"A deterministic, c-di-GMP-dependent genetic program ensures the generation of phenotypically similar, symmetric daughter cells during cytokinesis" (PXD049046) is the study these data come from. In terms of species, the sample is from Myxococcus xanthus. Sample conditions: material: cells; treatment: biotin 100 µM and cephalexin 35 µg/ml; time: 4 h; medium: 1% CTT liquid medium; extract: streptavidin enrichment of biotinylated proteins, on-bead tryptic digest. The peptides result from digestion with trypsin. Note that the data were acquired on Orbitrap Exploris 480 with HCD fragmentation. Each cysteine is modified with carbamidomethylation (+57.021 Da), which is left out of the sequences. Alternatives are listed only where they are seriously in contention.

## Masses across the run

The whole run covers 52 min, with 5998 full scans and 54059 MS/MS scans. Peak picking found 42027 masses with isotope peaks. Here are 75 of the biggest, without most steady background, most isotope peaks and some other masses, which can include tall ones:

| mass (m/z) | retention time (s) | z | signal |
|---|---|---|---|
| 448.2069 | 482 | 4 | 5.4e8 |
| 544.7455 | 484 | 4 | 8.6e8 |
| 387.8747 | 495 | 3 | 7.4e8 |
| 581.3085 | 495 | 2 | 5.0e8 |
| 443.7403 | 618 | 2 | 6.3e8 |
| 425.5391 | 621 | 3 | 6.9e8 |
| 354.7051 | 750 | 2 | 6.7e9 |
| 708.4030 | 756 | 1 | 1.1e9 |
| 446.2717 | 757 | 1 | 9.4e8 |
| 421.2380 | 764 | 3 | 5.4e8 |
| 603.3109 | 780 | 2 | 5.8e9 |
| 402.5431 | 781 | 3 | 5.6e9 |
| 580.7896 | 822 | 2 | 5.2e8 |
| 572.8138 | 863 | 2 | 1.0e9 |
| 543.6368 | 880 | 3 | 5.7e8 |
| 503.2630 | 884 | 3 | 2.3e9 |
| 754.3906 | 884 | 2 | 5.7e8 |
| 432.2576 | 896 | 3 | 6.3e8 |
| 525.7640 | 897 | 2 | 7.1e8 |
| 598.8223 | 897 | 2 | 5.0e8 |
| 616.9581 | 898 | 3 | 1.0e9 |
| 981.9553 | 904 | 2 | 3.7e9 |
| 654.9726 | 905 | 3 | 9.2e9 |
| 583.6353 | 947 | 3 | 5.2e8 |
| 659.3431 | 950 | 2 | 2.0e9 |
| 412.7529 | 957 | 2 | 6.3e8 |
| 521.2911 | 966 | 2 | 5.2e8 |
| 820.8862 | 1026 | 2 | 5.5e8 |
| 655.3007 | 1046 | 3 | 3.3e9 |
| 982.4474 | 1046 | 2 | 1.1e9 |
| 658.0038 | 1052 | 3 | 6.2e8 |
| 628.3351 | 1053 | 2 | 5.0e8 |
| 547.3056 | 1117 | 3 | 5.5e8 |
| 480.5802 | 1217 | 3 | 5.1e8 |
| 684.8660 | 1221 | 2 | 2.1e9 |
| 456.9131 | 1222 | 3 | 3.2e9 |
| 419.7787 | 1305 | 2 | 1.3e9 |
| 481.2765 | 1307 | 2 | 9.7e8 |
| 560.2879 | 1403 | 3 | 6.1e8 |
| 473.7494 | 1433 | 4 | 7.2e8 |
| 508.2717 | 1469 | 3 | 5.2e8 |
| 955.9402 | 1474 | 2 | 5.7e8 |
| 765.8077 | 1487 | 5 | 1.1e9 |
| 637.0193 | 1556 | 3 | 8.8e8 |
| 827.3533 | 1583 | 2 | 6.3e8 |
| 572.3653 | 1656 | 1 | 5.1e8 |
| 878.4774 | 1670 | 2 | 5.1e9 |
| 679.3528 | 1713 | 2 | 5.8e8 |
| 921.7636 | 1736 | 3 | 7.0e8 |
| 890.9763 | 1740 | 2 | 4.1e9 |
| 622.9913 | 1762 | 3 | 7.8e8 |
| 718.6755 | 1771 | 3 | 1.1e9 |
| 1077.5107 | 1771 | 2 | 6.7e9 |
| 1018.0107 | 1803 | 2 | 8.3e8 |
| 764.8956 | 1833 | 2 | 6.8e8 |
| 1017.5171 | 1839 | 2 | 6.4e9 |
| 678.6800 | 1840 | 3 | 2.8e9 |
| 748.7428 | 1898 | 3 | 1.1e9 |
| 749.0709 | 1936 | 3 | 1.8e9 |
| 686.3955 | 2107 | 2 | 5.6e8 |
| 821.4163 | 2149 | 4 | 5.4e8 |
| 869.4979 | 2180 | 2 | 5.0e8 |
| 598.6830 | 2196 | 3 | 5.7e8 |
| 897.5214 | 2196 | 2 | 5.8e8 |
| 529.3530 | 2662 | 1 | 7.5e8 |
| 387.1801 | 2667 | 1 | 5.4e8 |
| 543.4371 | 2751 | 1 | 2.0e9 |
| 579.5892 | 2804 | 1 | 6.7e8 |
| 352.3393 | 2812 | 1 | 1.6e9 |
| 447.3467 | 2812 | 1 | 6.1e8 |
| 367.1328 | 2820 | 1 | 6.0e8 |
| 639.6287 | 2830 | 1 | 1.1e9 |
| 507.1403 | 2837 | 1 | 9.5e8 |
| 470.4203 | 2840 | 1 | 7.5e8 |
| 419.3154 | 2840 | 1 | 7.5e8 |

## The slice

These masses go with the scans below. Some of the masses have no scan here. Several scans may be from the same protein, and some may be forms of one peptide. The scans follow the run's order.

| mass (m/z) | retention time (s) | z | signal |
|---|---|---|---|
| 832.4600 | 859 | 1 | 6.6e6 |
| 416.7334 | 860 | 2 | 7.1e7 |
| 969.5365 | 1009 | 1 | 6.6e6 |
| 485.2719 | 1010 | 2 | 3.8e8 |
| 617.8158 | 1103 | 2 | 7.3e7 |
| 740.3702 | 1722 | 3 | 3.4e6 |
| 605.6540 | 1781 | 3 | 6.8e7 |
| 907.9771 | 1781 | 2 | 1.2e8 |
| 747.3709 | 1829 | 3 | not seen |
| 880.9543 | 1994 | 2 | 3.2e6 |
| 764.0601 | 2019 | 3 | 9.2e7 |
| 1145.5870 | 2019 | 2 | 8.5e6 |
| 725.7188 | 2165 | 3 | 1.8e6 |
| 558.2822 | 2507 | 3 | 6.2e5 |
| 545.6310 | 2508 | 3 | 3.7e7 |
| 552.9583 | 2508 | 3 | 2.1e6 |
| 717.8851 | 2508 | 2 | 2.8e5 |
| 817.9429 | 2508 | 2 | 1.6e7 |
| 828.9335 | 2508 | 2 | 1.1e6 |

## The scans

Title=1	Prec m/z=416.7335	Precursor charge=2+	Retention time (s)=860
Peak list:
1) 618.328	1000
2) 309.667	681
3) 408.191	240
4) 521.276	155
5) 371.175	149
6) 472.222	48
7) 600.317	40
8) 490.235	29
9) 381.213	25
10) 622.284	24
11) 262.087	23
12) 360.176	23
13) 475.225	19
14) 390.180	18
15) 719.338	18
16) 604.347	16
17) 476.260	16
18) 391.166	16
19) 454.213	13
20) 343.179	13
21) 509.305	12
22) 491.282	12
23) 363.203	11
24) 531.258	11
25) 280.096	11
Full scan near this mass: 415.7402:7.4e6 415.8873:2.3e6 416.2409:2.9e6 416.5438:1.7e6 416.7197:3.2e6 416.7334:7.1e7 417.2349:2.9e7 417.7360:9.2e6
Peptide matches: {"TLPLCTK": "95%"}
Source protein: Branched-chain keto acid dehydrogenase E1 beta subunit (Q50851)
Explained peaks: {"408.19": "y3", "521.28": "y4", "618.33": "y5", "309.67": "y5^2", "390.18": "y3-H2O", "391.17": "y3-NH3", "600.32": "y5-H2O", "262.09": "int. CT", "371.18": "int. PLC", "472.22": "int. PLCT"}

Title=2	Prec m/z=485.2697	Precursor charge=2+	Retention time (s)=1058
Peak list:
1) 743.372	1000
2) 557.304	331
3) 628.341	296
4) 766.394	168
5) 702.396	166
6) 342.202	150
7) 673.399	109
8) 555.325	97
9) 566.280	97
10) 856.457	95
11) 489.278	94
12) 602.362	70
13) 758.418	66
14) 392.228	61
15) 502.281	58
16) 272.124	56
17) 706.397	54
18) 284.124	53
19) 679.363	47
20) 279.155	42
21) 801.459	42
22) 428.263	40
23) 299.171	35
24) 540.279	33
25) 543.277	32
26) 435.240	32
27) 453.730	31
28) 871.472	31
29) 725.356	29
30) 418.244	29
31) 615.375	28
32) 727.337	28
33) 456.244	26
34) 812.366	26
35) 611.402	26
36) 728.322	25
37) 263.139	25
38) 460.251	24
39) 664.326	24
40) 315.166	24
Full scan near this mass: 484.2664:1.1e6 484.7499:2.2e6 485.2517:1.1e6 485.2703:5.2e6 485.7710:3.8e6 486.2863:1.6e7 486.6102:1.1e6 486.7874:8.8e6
Peptide matches: {"LIDAPLGDR": "99%"}
Source protein: Branched-chain keto acid dehydrogenase E1 beta subunit (Q50851)
Explained peaks: {"460.25": "y4", "557.30": "y5", "279.16": "y5^2", "628.34": "y6", "743.37": "y7", "856.46": "y8", "342.20": "b3", "540.28": "y5-NH3", "725.36": "y7-H2O", "284.12": "int. DAP"}

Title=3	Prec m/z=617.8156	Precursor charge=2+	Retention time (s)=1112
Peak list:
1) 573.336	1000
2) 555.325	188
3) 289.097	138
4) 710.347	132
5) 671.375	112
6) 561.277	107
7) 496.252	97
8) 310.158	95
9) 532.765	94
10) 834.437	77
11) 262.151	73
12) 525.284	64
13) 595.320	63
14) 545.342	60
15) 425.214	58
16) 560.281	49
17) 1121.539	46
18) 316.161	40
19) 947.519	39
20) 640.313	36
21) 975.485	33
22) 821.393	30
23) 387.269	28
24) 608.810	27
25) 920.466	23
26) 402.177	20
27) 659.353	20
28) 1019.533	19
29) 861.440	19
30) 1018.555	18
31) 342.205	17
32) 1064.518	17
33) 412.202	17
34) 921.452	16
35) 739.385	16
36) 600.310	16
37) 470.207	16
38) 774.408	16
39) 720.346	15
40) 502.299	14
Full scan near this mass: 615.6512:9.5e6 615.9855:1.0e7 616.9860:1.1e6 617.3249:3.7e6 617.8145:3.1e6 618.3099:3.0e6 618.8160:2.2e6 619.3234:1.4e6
Peptide matches: {"LEAM[Oxidation]VLHYSR": "90%"}
Source protein: Aspartate aminotransferase (BHS09_07710, A0AAE6KR52)
Explained peaks: {"262.15": "y2", "425.21": "y3", "921.45": "y7", "1121.54": "y9", "561.28": "y9^2", "560.28": "b5", "975.49": "y8-NH3", "608.81": "parent-H2O^2"}
Looks chimeric with: CGALYPENLAK [z=2] - b3 289.10, y6 671.38, y7 834.44, y8 947.52, y9 1018.56

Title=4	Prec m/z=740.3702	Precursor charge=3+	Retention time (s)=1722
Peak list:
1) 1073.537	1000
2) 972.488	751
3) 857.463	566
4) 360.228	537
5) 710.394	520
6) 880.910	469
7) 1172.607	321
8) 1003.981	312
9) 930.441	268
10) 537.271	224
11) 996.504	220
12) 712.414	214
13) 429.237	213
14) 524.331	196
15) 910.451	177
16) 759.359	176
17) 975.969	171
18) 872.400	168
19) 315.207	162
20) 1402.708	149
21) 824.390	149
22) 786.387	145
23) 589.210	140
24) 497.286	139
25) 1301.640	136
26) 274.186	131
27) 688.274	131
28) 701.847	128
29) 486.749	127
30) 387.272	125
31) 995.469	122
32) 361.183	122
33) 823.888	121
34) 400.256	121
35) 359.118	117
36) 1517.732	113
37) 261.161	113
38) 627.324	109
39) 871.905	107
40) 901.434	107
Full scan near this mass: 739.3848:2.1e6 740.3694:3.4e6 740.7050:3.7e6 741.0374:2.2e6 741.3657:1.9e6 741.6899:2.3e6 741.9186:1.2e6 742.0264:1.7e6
Peptide matches: {"VLFVNEDTEVTN[Deamidated]FGEHLVR": "99%"}
Source protein: Branched-chain keto acid dehydrogenase E1 beta subunit (Q50851)
Explained peaks: {"274.19": "y2", "387.27": "y3", "524.33": "y4", "710.39": "y6", "857.46": "y7", "429.24": "y7^2", "972.49": "y8", "486.75": "y8^2", "1073.54": "y9", "537.27": "y9^2", "1172.61": "y10", "1301.64": "y11", "1402.71": "y12", "701.85": "y12^2", "1517.73": "y13", "759.36": "y13^2", "823.89": "y14^2", "880.91": "y15^2", "930.44": "y16^2", "1003.98": "y17^2", "360.23": "b3", "871.91": "y15-H2O^2", "872.40": "y15-NH3^2", "995.47": "y17-NH3^2", "901.43": "b8-NH3", "261.16": "int. LF", "359.12": "int. NED", "824.39": "y14^2+i"}

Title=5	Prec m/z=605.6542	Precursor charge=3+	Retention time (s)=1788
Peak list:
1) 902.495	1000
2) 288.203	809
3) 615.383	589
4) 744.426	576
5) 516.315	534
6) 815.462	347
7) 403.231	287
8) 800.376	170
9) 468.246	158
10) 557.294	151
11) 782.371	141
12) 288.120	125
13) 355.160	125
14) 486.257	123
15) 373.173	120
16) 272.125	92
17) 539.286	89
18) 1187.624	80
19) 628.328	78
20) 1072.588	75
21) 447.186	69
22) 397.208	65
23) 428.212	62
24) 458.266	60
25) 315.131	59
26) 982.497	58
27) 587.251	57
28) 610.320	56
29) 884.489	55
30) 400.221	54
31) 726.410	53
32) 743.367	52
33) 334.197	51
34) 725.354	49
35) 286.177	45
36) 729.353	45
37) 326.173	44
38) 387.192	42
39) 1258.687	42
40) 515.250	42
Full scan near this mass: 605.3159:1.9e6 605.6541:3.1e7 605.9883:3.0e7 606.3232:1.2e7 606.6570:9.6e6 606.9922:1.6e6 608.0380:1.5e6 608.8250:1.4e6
Peptide matches: {"AAETLAADGISAEVIDLR": "99%"}
Source protein: Branched-chain keto acid dehydrogenase E1 beta subunit (Q50851)
Explained peaks: {"288.20": "y2", "403.23": "y3", "516.32": "y4", "615.38": "y5", "744.43": "y6", "815.46": "y7", "902.50": "y8", "1072.59": "y10", "1187.62": "y11", "272.13": "b3", "373.17": "b4", "486.26": "b5", "557.29": "b6", "628.33": "b7", "800.38": "b9", "726.41": "y6-H2O", "884.49": "y8-H2O", "355.16": "b4-H2O", "468.25": "b5-H2O", "539.29": "b6-H2O", "610.32": "b7-H2O", "725.35": "b8-H2O", "782.37": "b9-H2O", "286.18": "int. TLA", "288.12": "int. SAE", "315.13": "int. AADG"}

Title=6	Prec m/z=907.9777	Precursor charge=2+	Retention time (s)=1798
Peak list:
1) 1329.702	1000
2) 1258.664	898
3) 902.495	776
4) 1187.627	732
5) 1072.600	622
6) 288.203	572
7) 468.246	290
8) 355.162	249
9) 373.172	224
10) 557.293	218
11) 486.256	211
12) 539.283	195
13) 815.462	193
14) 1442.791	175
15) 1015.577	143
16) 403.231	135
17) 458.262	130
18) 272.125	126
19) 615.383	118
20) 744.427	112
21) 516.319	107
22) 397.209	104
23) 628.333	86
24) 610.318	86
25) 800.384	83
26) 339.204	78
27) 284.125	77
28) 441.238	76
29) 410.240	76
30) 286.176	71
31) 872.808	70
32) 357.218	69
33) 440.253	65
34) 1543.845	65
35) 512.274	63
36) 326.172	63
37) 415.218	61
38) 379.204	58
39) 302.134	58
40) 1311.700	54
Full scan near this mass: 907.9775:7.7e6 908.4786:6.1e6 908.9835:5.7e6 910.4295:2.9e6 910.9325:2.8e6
The same neutral mass as scan 5, in a different charge state and at about the same time. Recurring here: scan 5's y3, y4, y5, y6, y7, y8, y10 and y11.
Peptide matches: {"AAETLAADGISAEVIDLR": "99%"}
Source protein: Branched-chain keto acid dehydrogenase E1 beta subunit (Q50851)
Explained peaks: {"288.20": "y2", "403.23": "y3", "516.32": "y4", "615.38": "y5", "744.43": "y6", "815.46": "y7", "902.50": "y8", "1015.58": "y9", "1072.60": "y10", "1187.63": "y11", "1258.66": "y12", "1329.70": "y13", "1442.79": "y14", "1543.85": "y15", "272.13": "b3", "373.17": "b4", "486.26": "b5", "557.29": "b6", "628.33": "b7", "800.38": "b9", "1311.70": "y13-H2O", "355.16": "b4-H2O", "468.25": "b5-H2O", "539.28": "b6-H2O", "610.32": "b7-H2O", "458.26": "a5", "284.13": "int. AET-H2O", "286.18": "int. TLA", "302.13": "int. AET", "415.22": "int. AETL"}

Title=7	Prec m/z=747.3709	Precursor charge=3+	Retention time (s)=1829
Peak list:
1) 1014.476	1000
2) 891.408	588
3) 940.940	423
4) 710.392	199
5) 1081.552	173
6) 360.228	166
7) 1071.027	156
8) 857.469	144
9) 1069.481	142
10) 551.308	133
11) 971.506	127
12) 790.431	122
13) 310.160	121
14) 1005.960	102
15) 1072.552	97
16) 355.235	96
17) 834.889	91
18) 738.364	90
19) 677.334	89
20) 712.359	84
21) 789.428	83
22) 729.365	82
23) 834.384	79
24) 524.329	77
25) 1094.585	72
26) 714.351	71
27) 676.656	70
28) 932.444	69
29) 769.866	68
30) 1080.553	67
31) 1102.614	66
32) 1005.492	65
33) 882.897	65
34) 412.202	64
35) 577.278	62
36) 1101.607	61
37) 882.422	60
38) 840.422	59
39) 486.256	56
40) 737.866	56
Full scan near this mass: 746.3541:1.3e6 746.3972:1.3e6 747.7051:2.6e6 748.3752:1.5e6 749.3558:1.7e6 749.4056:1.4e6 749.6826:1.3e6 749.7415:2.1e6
Against scan 4, the neutral mass is about 21.00 Da heavier. Recurring here: scan 4's b3, y4, y6 and y7. Moved by the same mass, divided by the ion's charge: scan 4's y13^2 to 769.87, y14^2 to 834.38, y15^2 to 891.41, y16^2 to 940.94, y17^2 to 1014.48.
Peptide matches: {"VLFVNEDTEVTNFGEHLVR and a sodium ion in place of a proton (+21.982 Da), position not fixed by the fragments": "90%"}
Source protein: Branched-chain keto acid dehydrogenase E1 beta subunit (Q50851)
Explained peaks: {"524.33": "y4", "710.39": "y6", "857.47": "y7", "971.51": "y8", "486.26": "y8^2", "1072.55": "y9", "769.87": "y13^2", "834.38": "y14^2", "891.41": "y15^2", "940.94": "y16^2", "1014.48": "y17^2", "676.66": "y17^3", "1071.03": "y18^2", "714.35": "y18^3", "360.23": "b3", "1069.48": "b9", "882.90": "y15-NH3^2", "1005.96": "y17-NH3^2", "834.89": "y14^2+i"}

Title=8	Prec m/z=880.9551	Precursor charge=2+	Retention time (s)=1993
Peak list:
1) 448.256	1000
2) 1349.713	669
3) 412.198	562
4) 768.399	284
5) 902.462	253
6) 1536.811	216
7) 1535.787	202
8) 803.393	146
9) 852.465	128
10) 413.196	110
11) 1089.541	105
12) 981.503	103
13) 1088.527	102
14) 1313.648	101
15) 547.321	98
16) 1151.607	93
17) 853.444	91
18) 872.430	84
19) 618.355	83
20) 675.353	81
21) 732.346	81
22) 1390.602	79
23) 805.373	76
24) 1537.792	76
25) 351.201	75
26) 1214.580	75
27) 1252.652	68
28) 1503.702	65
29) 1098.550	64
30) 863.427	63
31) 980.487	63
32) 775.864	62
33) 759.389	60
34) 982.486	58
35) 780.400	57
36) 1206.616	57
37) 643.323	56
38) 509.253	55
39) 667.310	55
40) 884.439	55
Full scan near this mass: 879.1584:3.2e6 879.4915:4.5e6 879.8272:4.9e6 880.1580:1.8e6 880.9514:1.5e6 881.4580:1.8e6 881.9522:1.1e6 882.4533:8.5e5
Peptide matches: {"PQWPTGLEAYAVPFGK": "99%"}
Source protein: Branched-chain keto acid dehydrogenase E1 beta subunit (Q50851)
Explained peaks: {"351.20": "y3", "448.26": "y4", "547.32": "y5", "618.36": "y6", "852.47": "y8", "981.50": "y9", "1151.61": "y11", "1252.65": "y12", "1349.71": "y13", "675.35": "y13^2", "1535.79": "y14", "768.40": "y14^2", "412.20": "b3", "509.25": "b4", "667.31": "b6", "780.40": "b7", "980.49": "b9", "1214.58": "b11", "1313.65": "b12", "759.39": "y14-H2O^2", "872.43": "parent-NH3^2"}

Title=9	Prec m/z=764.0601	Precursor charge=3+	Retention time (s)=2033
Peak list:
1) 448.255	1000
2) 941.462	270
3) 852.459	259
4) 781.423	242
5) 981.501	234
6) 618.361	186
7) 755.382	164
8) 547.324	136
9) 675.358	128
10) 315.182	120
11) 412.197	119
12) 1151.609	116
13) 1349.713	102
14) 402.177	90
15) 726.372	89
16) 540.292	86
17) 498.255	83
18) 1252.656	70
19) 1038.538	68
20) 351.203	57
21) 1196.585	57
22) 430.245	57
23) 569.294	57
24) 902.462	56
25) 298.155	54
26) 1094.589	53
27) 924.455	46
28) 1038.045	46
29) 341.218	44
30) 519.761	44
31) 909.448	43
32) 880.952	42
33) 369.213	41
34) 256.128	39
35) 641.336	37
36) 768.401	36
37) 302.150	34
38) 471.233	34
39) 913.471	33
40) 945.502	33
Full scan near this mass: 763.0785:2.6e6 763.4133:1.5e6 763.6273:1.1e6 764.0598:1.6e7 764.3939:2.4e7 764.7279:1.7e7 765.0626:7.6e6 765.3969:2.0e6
Relative to scan 8, this peptide measures about 529.26 Da heavier. The peaks in common include that scan's y6, y8, y9, y11, y12, y13, y13^2 and y14^2. Moved by the same mass: that scan's b3 to 941.46 (b7 here), b6 to 1196.59 (b10 here).
Peptide matches: {"SQWKPQWPTGLEAYAVPFGK": "99%"}
Source protein: Branched-chain keto acid dehydrogenase E1 beta subunit (Q50851)
Explained peaks: {"351.20": "y3", "448.26": "y4", "547.32": "y5", "618.36": "y6", "781.42": "y7", "852.46": "y8", "981.50": "y9", "1094.59": "y10", "1151.61": "y11", "1252.66": "y12", "1349.71": "y13", "675.36": "y13^2", "768.40": "y14^2", "880.95": "y16^2", "1038.05": "y18^2", "402.18": "b3", "755.38": "b6", "941.46": "b7", "471.23": "b7^2", "519.76": "b8^2", "1196.59": "b10", "430.25": "y4-H2O", "913.47": "a7", "256.13": "int. PTG", "302.15": "int. PFG", "315.18": "int. WK", "369.21": "int. PTGL", "412.20": "int. PQW", "498.26": "int. PTGLE", "540.29": "int. QWKP", "569.29": "int. PTGLEA", "1038.54": "y18^2+i"}

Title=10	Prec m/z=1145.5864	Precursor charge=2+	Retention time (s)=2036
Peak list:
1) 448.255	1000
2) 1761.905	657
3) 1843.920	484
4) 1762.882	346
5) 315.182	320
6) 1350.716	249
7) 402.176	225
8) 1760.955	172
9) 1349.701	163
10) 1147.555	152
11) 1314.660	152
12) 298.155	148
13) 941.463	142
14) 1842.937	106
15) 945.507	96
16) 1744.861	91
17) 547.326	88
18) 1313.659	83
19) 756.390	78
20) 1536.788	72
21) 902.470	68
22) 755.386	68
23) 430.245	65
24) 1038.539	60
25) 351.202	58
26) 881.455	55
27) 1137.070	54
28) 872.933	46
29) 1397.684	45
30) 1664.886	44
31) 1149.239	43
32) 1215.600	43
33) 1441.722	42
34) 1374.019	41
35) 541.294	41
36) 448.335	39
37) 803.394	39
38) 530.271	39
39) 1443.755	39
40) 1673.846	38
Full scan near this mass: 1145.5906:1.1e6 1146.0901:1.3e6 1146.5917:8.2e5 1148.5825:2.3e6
The same neutral mass as scan 9, in a different charge state and at about the same time. The peaks in common include scan 9's b3, b6, b7, y3, y4, y5 and y13.
Peptide matches: {"SQWKPQWPTGLEAYAVPFGK": "90%"}
Source protein: Branched-chain keto acid dehydrogenase E1 beta subunit (Q50851)
Explained peaks: {"351.20": "y3", "448.26": "y4", "547.33": "y5", "1349.70": "y13", "402.18": "b3", "530.27": "b4", "755.39": "b6", "941.46": "b7", "1842.94": "b16", "430.25": "y4-H2O", "1137.07": "parent-NH3^2", "1350.72": "y13+i"}

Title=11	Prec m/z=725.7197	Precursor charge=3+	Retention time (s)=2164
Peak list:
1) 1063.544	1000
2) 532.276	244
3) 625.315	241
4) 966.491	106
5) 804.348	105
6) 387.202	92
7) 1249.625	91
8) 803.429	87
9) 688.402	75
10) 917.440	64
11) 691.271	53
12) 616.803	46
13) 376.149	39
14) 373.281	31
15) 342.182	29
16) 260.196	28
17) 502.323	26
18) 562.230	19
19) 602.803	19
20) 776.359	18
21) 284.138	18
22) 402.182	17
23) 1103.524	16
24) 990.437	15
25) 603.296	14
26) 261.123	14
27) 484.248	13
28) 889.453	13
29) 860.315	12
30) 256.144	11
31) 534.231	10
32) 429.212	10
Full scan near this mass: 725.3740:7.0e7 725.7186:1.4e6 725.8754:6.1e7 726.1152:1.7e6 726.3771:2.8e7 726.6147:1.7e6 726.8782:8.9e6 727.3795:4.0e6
Peptide matches: {"EVIDLRSLWPYDWELIK": "99%"}
Source protein: Branched-chain keto acid dehydrogenase E1 beta subunit (Q50851)
Explained peaks: {"260.20": "y2", "373.28": "y3", "502.32": "y4", "688.40": "y5", "803.43": "y6", "966.49": "y7", "1063.54": "y8", "532.28": "y8^2", "1249.63": "y9", "625.32": "y9^2", "616.80": "y9-NH3^2", "256.14": "int. WP-CO", "261.12": "int. PY", "284.14": "int. WP", "376.15": "int. PYD", "387.20": "int. SLW", "429.21": "int. WEL", "562.23": "int. WPYD", "691.27": "int. PYDWE"}

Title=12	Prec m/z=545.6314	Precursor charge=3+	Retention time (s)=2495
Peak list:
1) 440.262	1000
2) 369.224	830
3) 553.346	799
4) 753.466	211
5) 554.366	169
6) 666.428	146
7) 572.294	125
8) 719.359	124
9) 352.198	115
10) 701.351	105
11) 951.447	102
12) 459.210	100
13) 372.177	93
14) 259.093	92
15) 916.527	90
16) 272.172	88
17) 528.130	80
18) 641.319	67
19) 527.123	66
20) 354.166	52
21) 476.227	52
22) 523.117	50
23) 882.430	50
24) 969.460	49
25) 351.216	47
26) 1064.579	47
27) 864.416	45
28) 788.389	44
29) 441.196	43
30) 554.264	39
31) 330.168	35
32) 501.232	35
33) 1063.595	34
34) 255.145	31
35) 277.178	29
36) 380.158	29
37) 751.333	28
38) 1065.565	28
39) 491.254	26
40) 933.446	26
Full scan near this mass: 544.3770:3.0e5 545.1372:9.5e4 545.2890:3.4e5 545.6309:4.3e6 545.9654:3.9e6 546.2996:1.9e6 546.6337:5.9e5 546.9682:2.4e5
Peptide matches: {"TVEELFYSLLAPPR": "99%"}
Source protein: Branched-chain keto acid dehydrogenase E1 beta subunit (Q50851)
Explained peaks: {"272.17": "y2", "369.22": "y3", "440.26": "y4", "553.35": "y5", "277.18": "y5^2", "666.43": "y6", "753.47": "y7", "916.53": "y8", "1063.60": "y9", "330.17": "b3", "459.21": "b4", "572.29": "b5", "719.36": "b6", "882.43": "b7", "969.46": "b8", "255.15": "y2-NH3", "351.22": "y3-H2O", "352.20": "y3-NH3", "441.20": "b4-H2O", "701.35": "b6-H2O", "864.42": "b7-H2O", "951.45": "b8-H2O", "259.09": "int. EE", "354.17": "int. EEL-H2O", "372.18": "int. EEL"}

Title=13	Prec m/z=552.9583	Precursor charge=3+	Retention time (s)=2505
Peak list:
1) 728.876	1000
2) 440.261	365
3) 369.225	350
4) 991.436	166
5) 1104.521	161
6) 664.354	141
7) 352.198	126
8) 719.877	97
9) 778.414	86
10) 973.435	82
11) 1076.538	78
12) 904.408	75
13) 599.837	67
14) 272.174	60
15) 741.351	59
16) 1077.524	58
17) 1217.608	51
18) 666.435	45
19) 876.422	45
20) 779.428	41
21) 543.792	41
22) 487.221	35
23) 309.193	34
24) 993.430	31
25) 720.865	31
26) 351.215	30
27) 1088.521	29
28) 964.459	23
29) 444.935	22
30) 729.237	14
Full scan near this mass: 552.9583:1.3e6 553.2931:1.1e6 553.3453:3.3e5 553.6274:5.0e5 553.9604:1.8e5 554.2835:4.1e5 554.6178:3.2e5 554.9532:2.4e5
Relative to scan 12, this peptide measures about 21.98 Da heavier. Shared peaks include that scan's y2, y3, y4 and y6. Shifted by that mass: that scan's b6 to 741.35, b7 to 904.41, b8 to 991.44.
Peptide matches: {"TVEELFYSLLAPPR with a sodium ion in place of a proton (+21.982 Da) (unlocalised)": "90%"}
Source protein: Branched-chain keto acid dehydrogenase E1 beta subunit (Q50851)
Explained peaks: {"272.17": "y2", "369.23": "y3", "440.26": "y4", "666.44": "y6", "664.35": "y11^2", "728.88": "y12^2", "778.41": "y13^2", "741.35": "b6", "904.41": "b7", "991.44": "b8", "1104.52": "b9", "1217.61": "b10", "351.22": "y3-H2O", "352.20": "y3-NH3", "719.88": "y12-H2O^2", "973.44": "b8-H2O"}

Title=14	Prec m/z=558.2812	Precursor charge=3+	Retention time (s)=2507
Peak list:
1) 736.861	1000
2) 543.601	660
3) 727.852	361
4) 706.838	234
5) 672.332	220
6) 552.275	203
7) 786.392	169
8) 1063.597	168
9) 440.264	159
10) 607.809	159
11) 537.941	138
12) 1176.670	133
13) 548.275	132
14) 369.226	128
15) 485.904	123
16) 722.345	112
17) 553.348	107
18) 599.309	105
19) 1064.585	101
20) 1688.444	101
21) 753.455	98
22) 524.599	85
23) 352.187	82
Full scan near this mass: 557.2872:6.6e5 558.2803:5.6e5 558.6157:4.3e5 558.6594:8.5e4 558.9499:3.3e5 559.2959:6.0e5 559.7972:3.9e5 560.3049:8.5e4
Compared with scan 12, the neutral mass is about 37.95 Da heavier. Recurring here: scan 12's y3, y4, y5, y7 and y9.
Peptide matches: {"TVEELFYSLLAPPR and a calcium ion in place of two protons (+37.947 Da), position not fixed by the fragments": "90%"}
Source protein: Branched-chain keto acid dehydrogenase E1 beta subunit (Q50851)
Explained peaks: {"369.23": "y3", "440.26": "y4", "553.35": "y5", "753.46": "y7", "1063.60": "y9", "1176.67": "y10", "672.33": "y11^2", "736.86": "y12^2", "786.39": "y13^2", "524.60": "y13^3", "727.85": "y12-H2O^2", "552.28": "parent-H2O^3"}

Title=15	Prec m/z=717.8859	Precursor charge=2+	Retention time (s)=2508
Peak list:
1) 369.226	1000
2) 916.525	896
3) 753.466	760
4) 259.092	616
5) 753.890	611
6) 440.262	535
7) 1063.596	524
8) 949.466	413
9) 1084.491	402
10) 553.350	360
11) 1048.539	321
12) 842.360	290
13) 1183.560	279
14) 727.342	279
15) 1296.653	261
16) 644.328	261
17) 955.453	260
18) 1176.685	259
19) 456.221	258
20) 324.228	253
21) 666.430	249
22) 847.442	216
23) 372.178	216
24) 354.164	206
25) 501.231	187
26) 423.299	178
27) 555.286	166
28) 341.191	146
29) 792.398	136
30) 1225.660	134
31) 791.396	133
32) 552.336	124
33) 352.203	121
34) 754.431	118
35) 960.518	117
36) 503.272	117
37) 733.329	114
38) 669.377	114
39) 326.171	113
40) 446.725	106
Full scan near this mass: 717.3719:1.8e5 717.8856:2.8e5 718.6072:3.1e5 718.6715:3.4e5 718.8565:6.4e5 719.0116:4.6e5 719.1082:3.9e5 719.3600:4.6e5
Relative to scan 12, this peptide measures about 200.12 Da lighter. The two peak together, so the shorter may have broken off the longer in the ion source. The peaks in common include that scan's y3, y4, y5, y6, y7, y8 and y9. Shifted by that mass: that scan's b4 to 259.09 (b2 here), b5 to 372.18 (b3 here).
Peptide matches: {"EELFYSLLAPPR": "99%"}
Source protein: Branched-chain keto acid dehydrogenase E1 beta subunit (Q50851)
Explained peaks: {"369.23": "y3", "440.26": "y4", "553.35": "y5", "666.43": "y6", "753.47": "y7", "916.53": "y8", "1063.60": "y9", "1176.69": "y10", "259.09": "b2", "372.18": "b3", "352.20": "y3-NH3", "354.16": "b3-H2O", "501.23": "b4-H2O", "1048.54": "b9-H2O"}

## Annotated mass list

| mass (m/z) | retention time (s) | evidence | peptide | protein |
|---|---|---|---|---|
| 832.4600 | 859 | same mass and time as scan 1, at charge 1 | TLPLCTK | Branched-chain keto acid dehydrogenase E1 beta subunit (Q50851) |
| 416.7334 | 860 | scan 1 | TLPLCTK | Branched-chain keto acid dehydrogenase E1 beta subunit (Q50851) |
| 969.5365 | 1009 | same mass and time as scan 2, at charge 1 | LIDAPLGDR | Branched-chain keto acid dehydrogenase E1 beta subunit (Q50851) |
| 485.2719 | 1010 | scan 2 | LIDAPLGDR | Branched-chain keto acid dehydrogenase E1 beta subunit (Q50851) |
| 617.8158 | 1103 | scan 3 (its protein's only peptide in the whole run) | LEAM[Oxidation]VLHYSR | Aspartate aminotransferase (A0AAE6KR52) (rests on one peptide) |
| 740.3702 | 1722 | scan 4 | VLFVNEDTEVTN[Deamidated]FGEHLVR | Branched-chain keto acid dehydrogenase E1 beta subunit (Q50851) |
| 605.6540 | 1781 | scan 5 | AAETLAADGISAEVIDLR | Branched-chain keto acid dehydrogenase E1 beta subunit (Q50851) |
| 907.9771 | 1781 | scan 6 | AAETLAADGISAEVIDLR | Branched-chain keto acid dehydrogenase E1 beta subunit (Q50851) |
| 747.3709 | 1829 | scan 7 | VLFVNEDTEVTNFGEHLVR with a sodium ion in place of a proton (+21.982 Da); the site is not settled | Branched-chain keto acid dehydrogenase E1 beta subunit (Q50851) |
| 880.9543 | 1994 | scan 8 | PQWPTGLEAYAVPFGK | Branched-chain keto acid dehydrogenase E1 beta subunit (Q50851) |
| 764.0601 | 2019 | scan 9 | SQWKPQWPTGLEAYAVPFGK | Branched-chain keto acid dehydrogenase E1 beta subunit (Q50851) |
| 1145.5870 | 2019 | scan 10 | SQWKPQWPTGLEAYAVPFGK | Branched-chain keto acid dehydrogenase E1 beta subunit (Q50851) |
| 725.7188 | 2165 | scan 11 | EVIDLRSLWPYDWELIK | Branched-chain keto acid dehydrogenase E1 beta subunit (Q50851) |
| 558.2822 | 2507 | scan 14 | TVEELFYSLLAPPR and a calcium ion in place of two protons (+37.947 Da), position not fixed by the fragments | Branched-chain keto acid dehydrogenase E1 beta subunit (Q50851) |
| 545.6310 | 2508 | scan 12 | TVEELFYSLLAPPR | Branched-chain keto acid dehydrogenase E1 beta subunit (Q50851) |
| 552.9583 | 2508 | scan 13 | TVEELFYSLLAPPR + a sodium ion in place of a proton (+21.982 Da) (site open) | Branched-chain keto acid dehydrogenase E1 beta subunit (Q50851) |
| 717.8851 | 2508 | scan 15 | EELFYSLLAPPR | Branched-chain keto acid dehydrogenase E1 beta subunit (Q50851) |
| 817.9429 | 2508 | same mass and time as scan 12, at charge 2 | TVEELFYSLLAPPR | Branched-chain keto acid dehydrogenase E1 beta subunit (Q50851) |
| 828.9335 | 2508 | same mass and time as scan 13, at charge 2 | TVEELFYSLLAPPR plus a sodium ion in place of a proton (+21.982 Da), site not determined | Branched-chain keto acid dehydrogenase E1 beta subunit (Q50851) |

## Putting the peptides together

- Scans 1, 2, 4, 5, 6, 7, 8, 9, 10, 11, 12, 13, 14 and 15: 9 peptides of Branched-chain keto acid dehydrogenase E1 beta subunit (Q50851). These scans cover residues 190-218, 236-271, 280-298 and 300-313 of its 352 residues.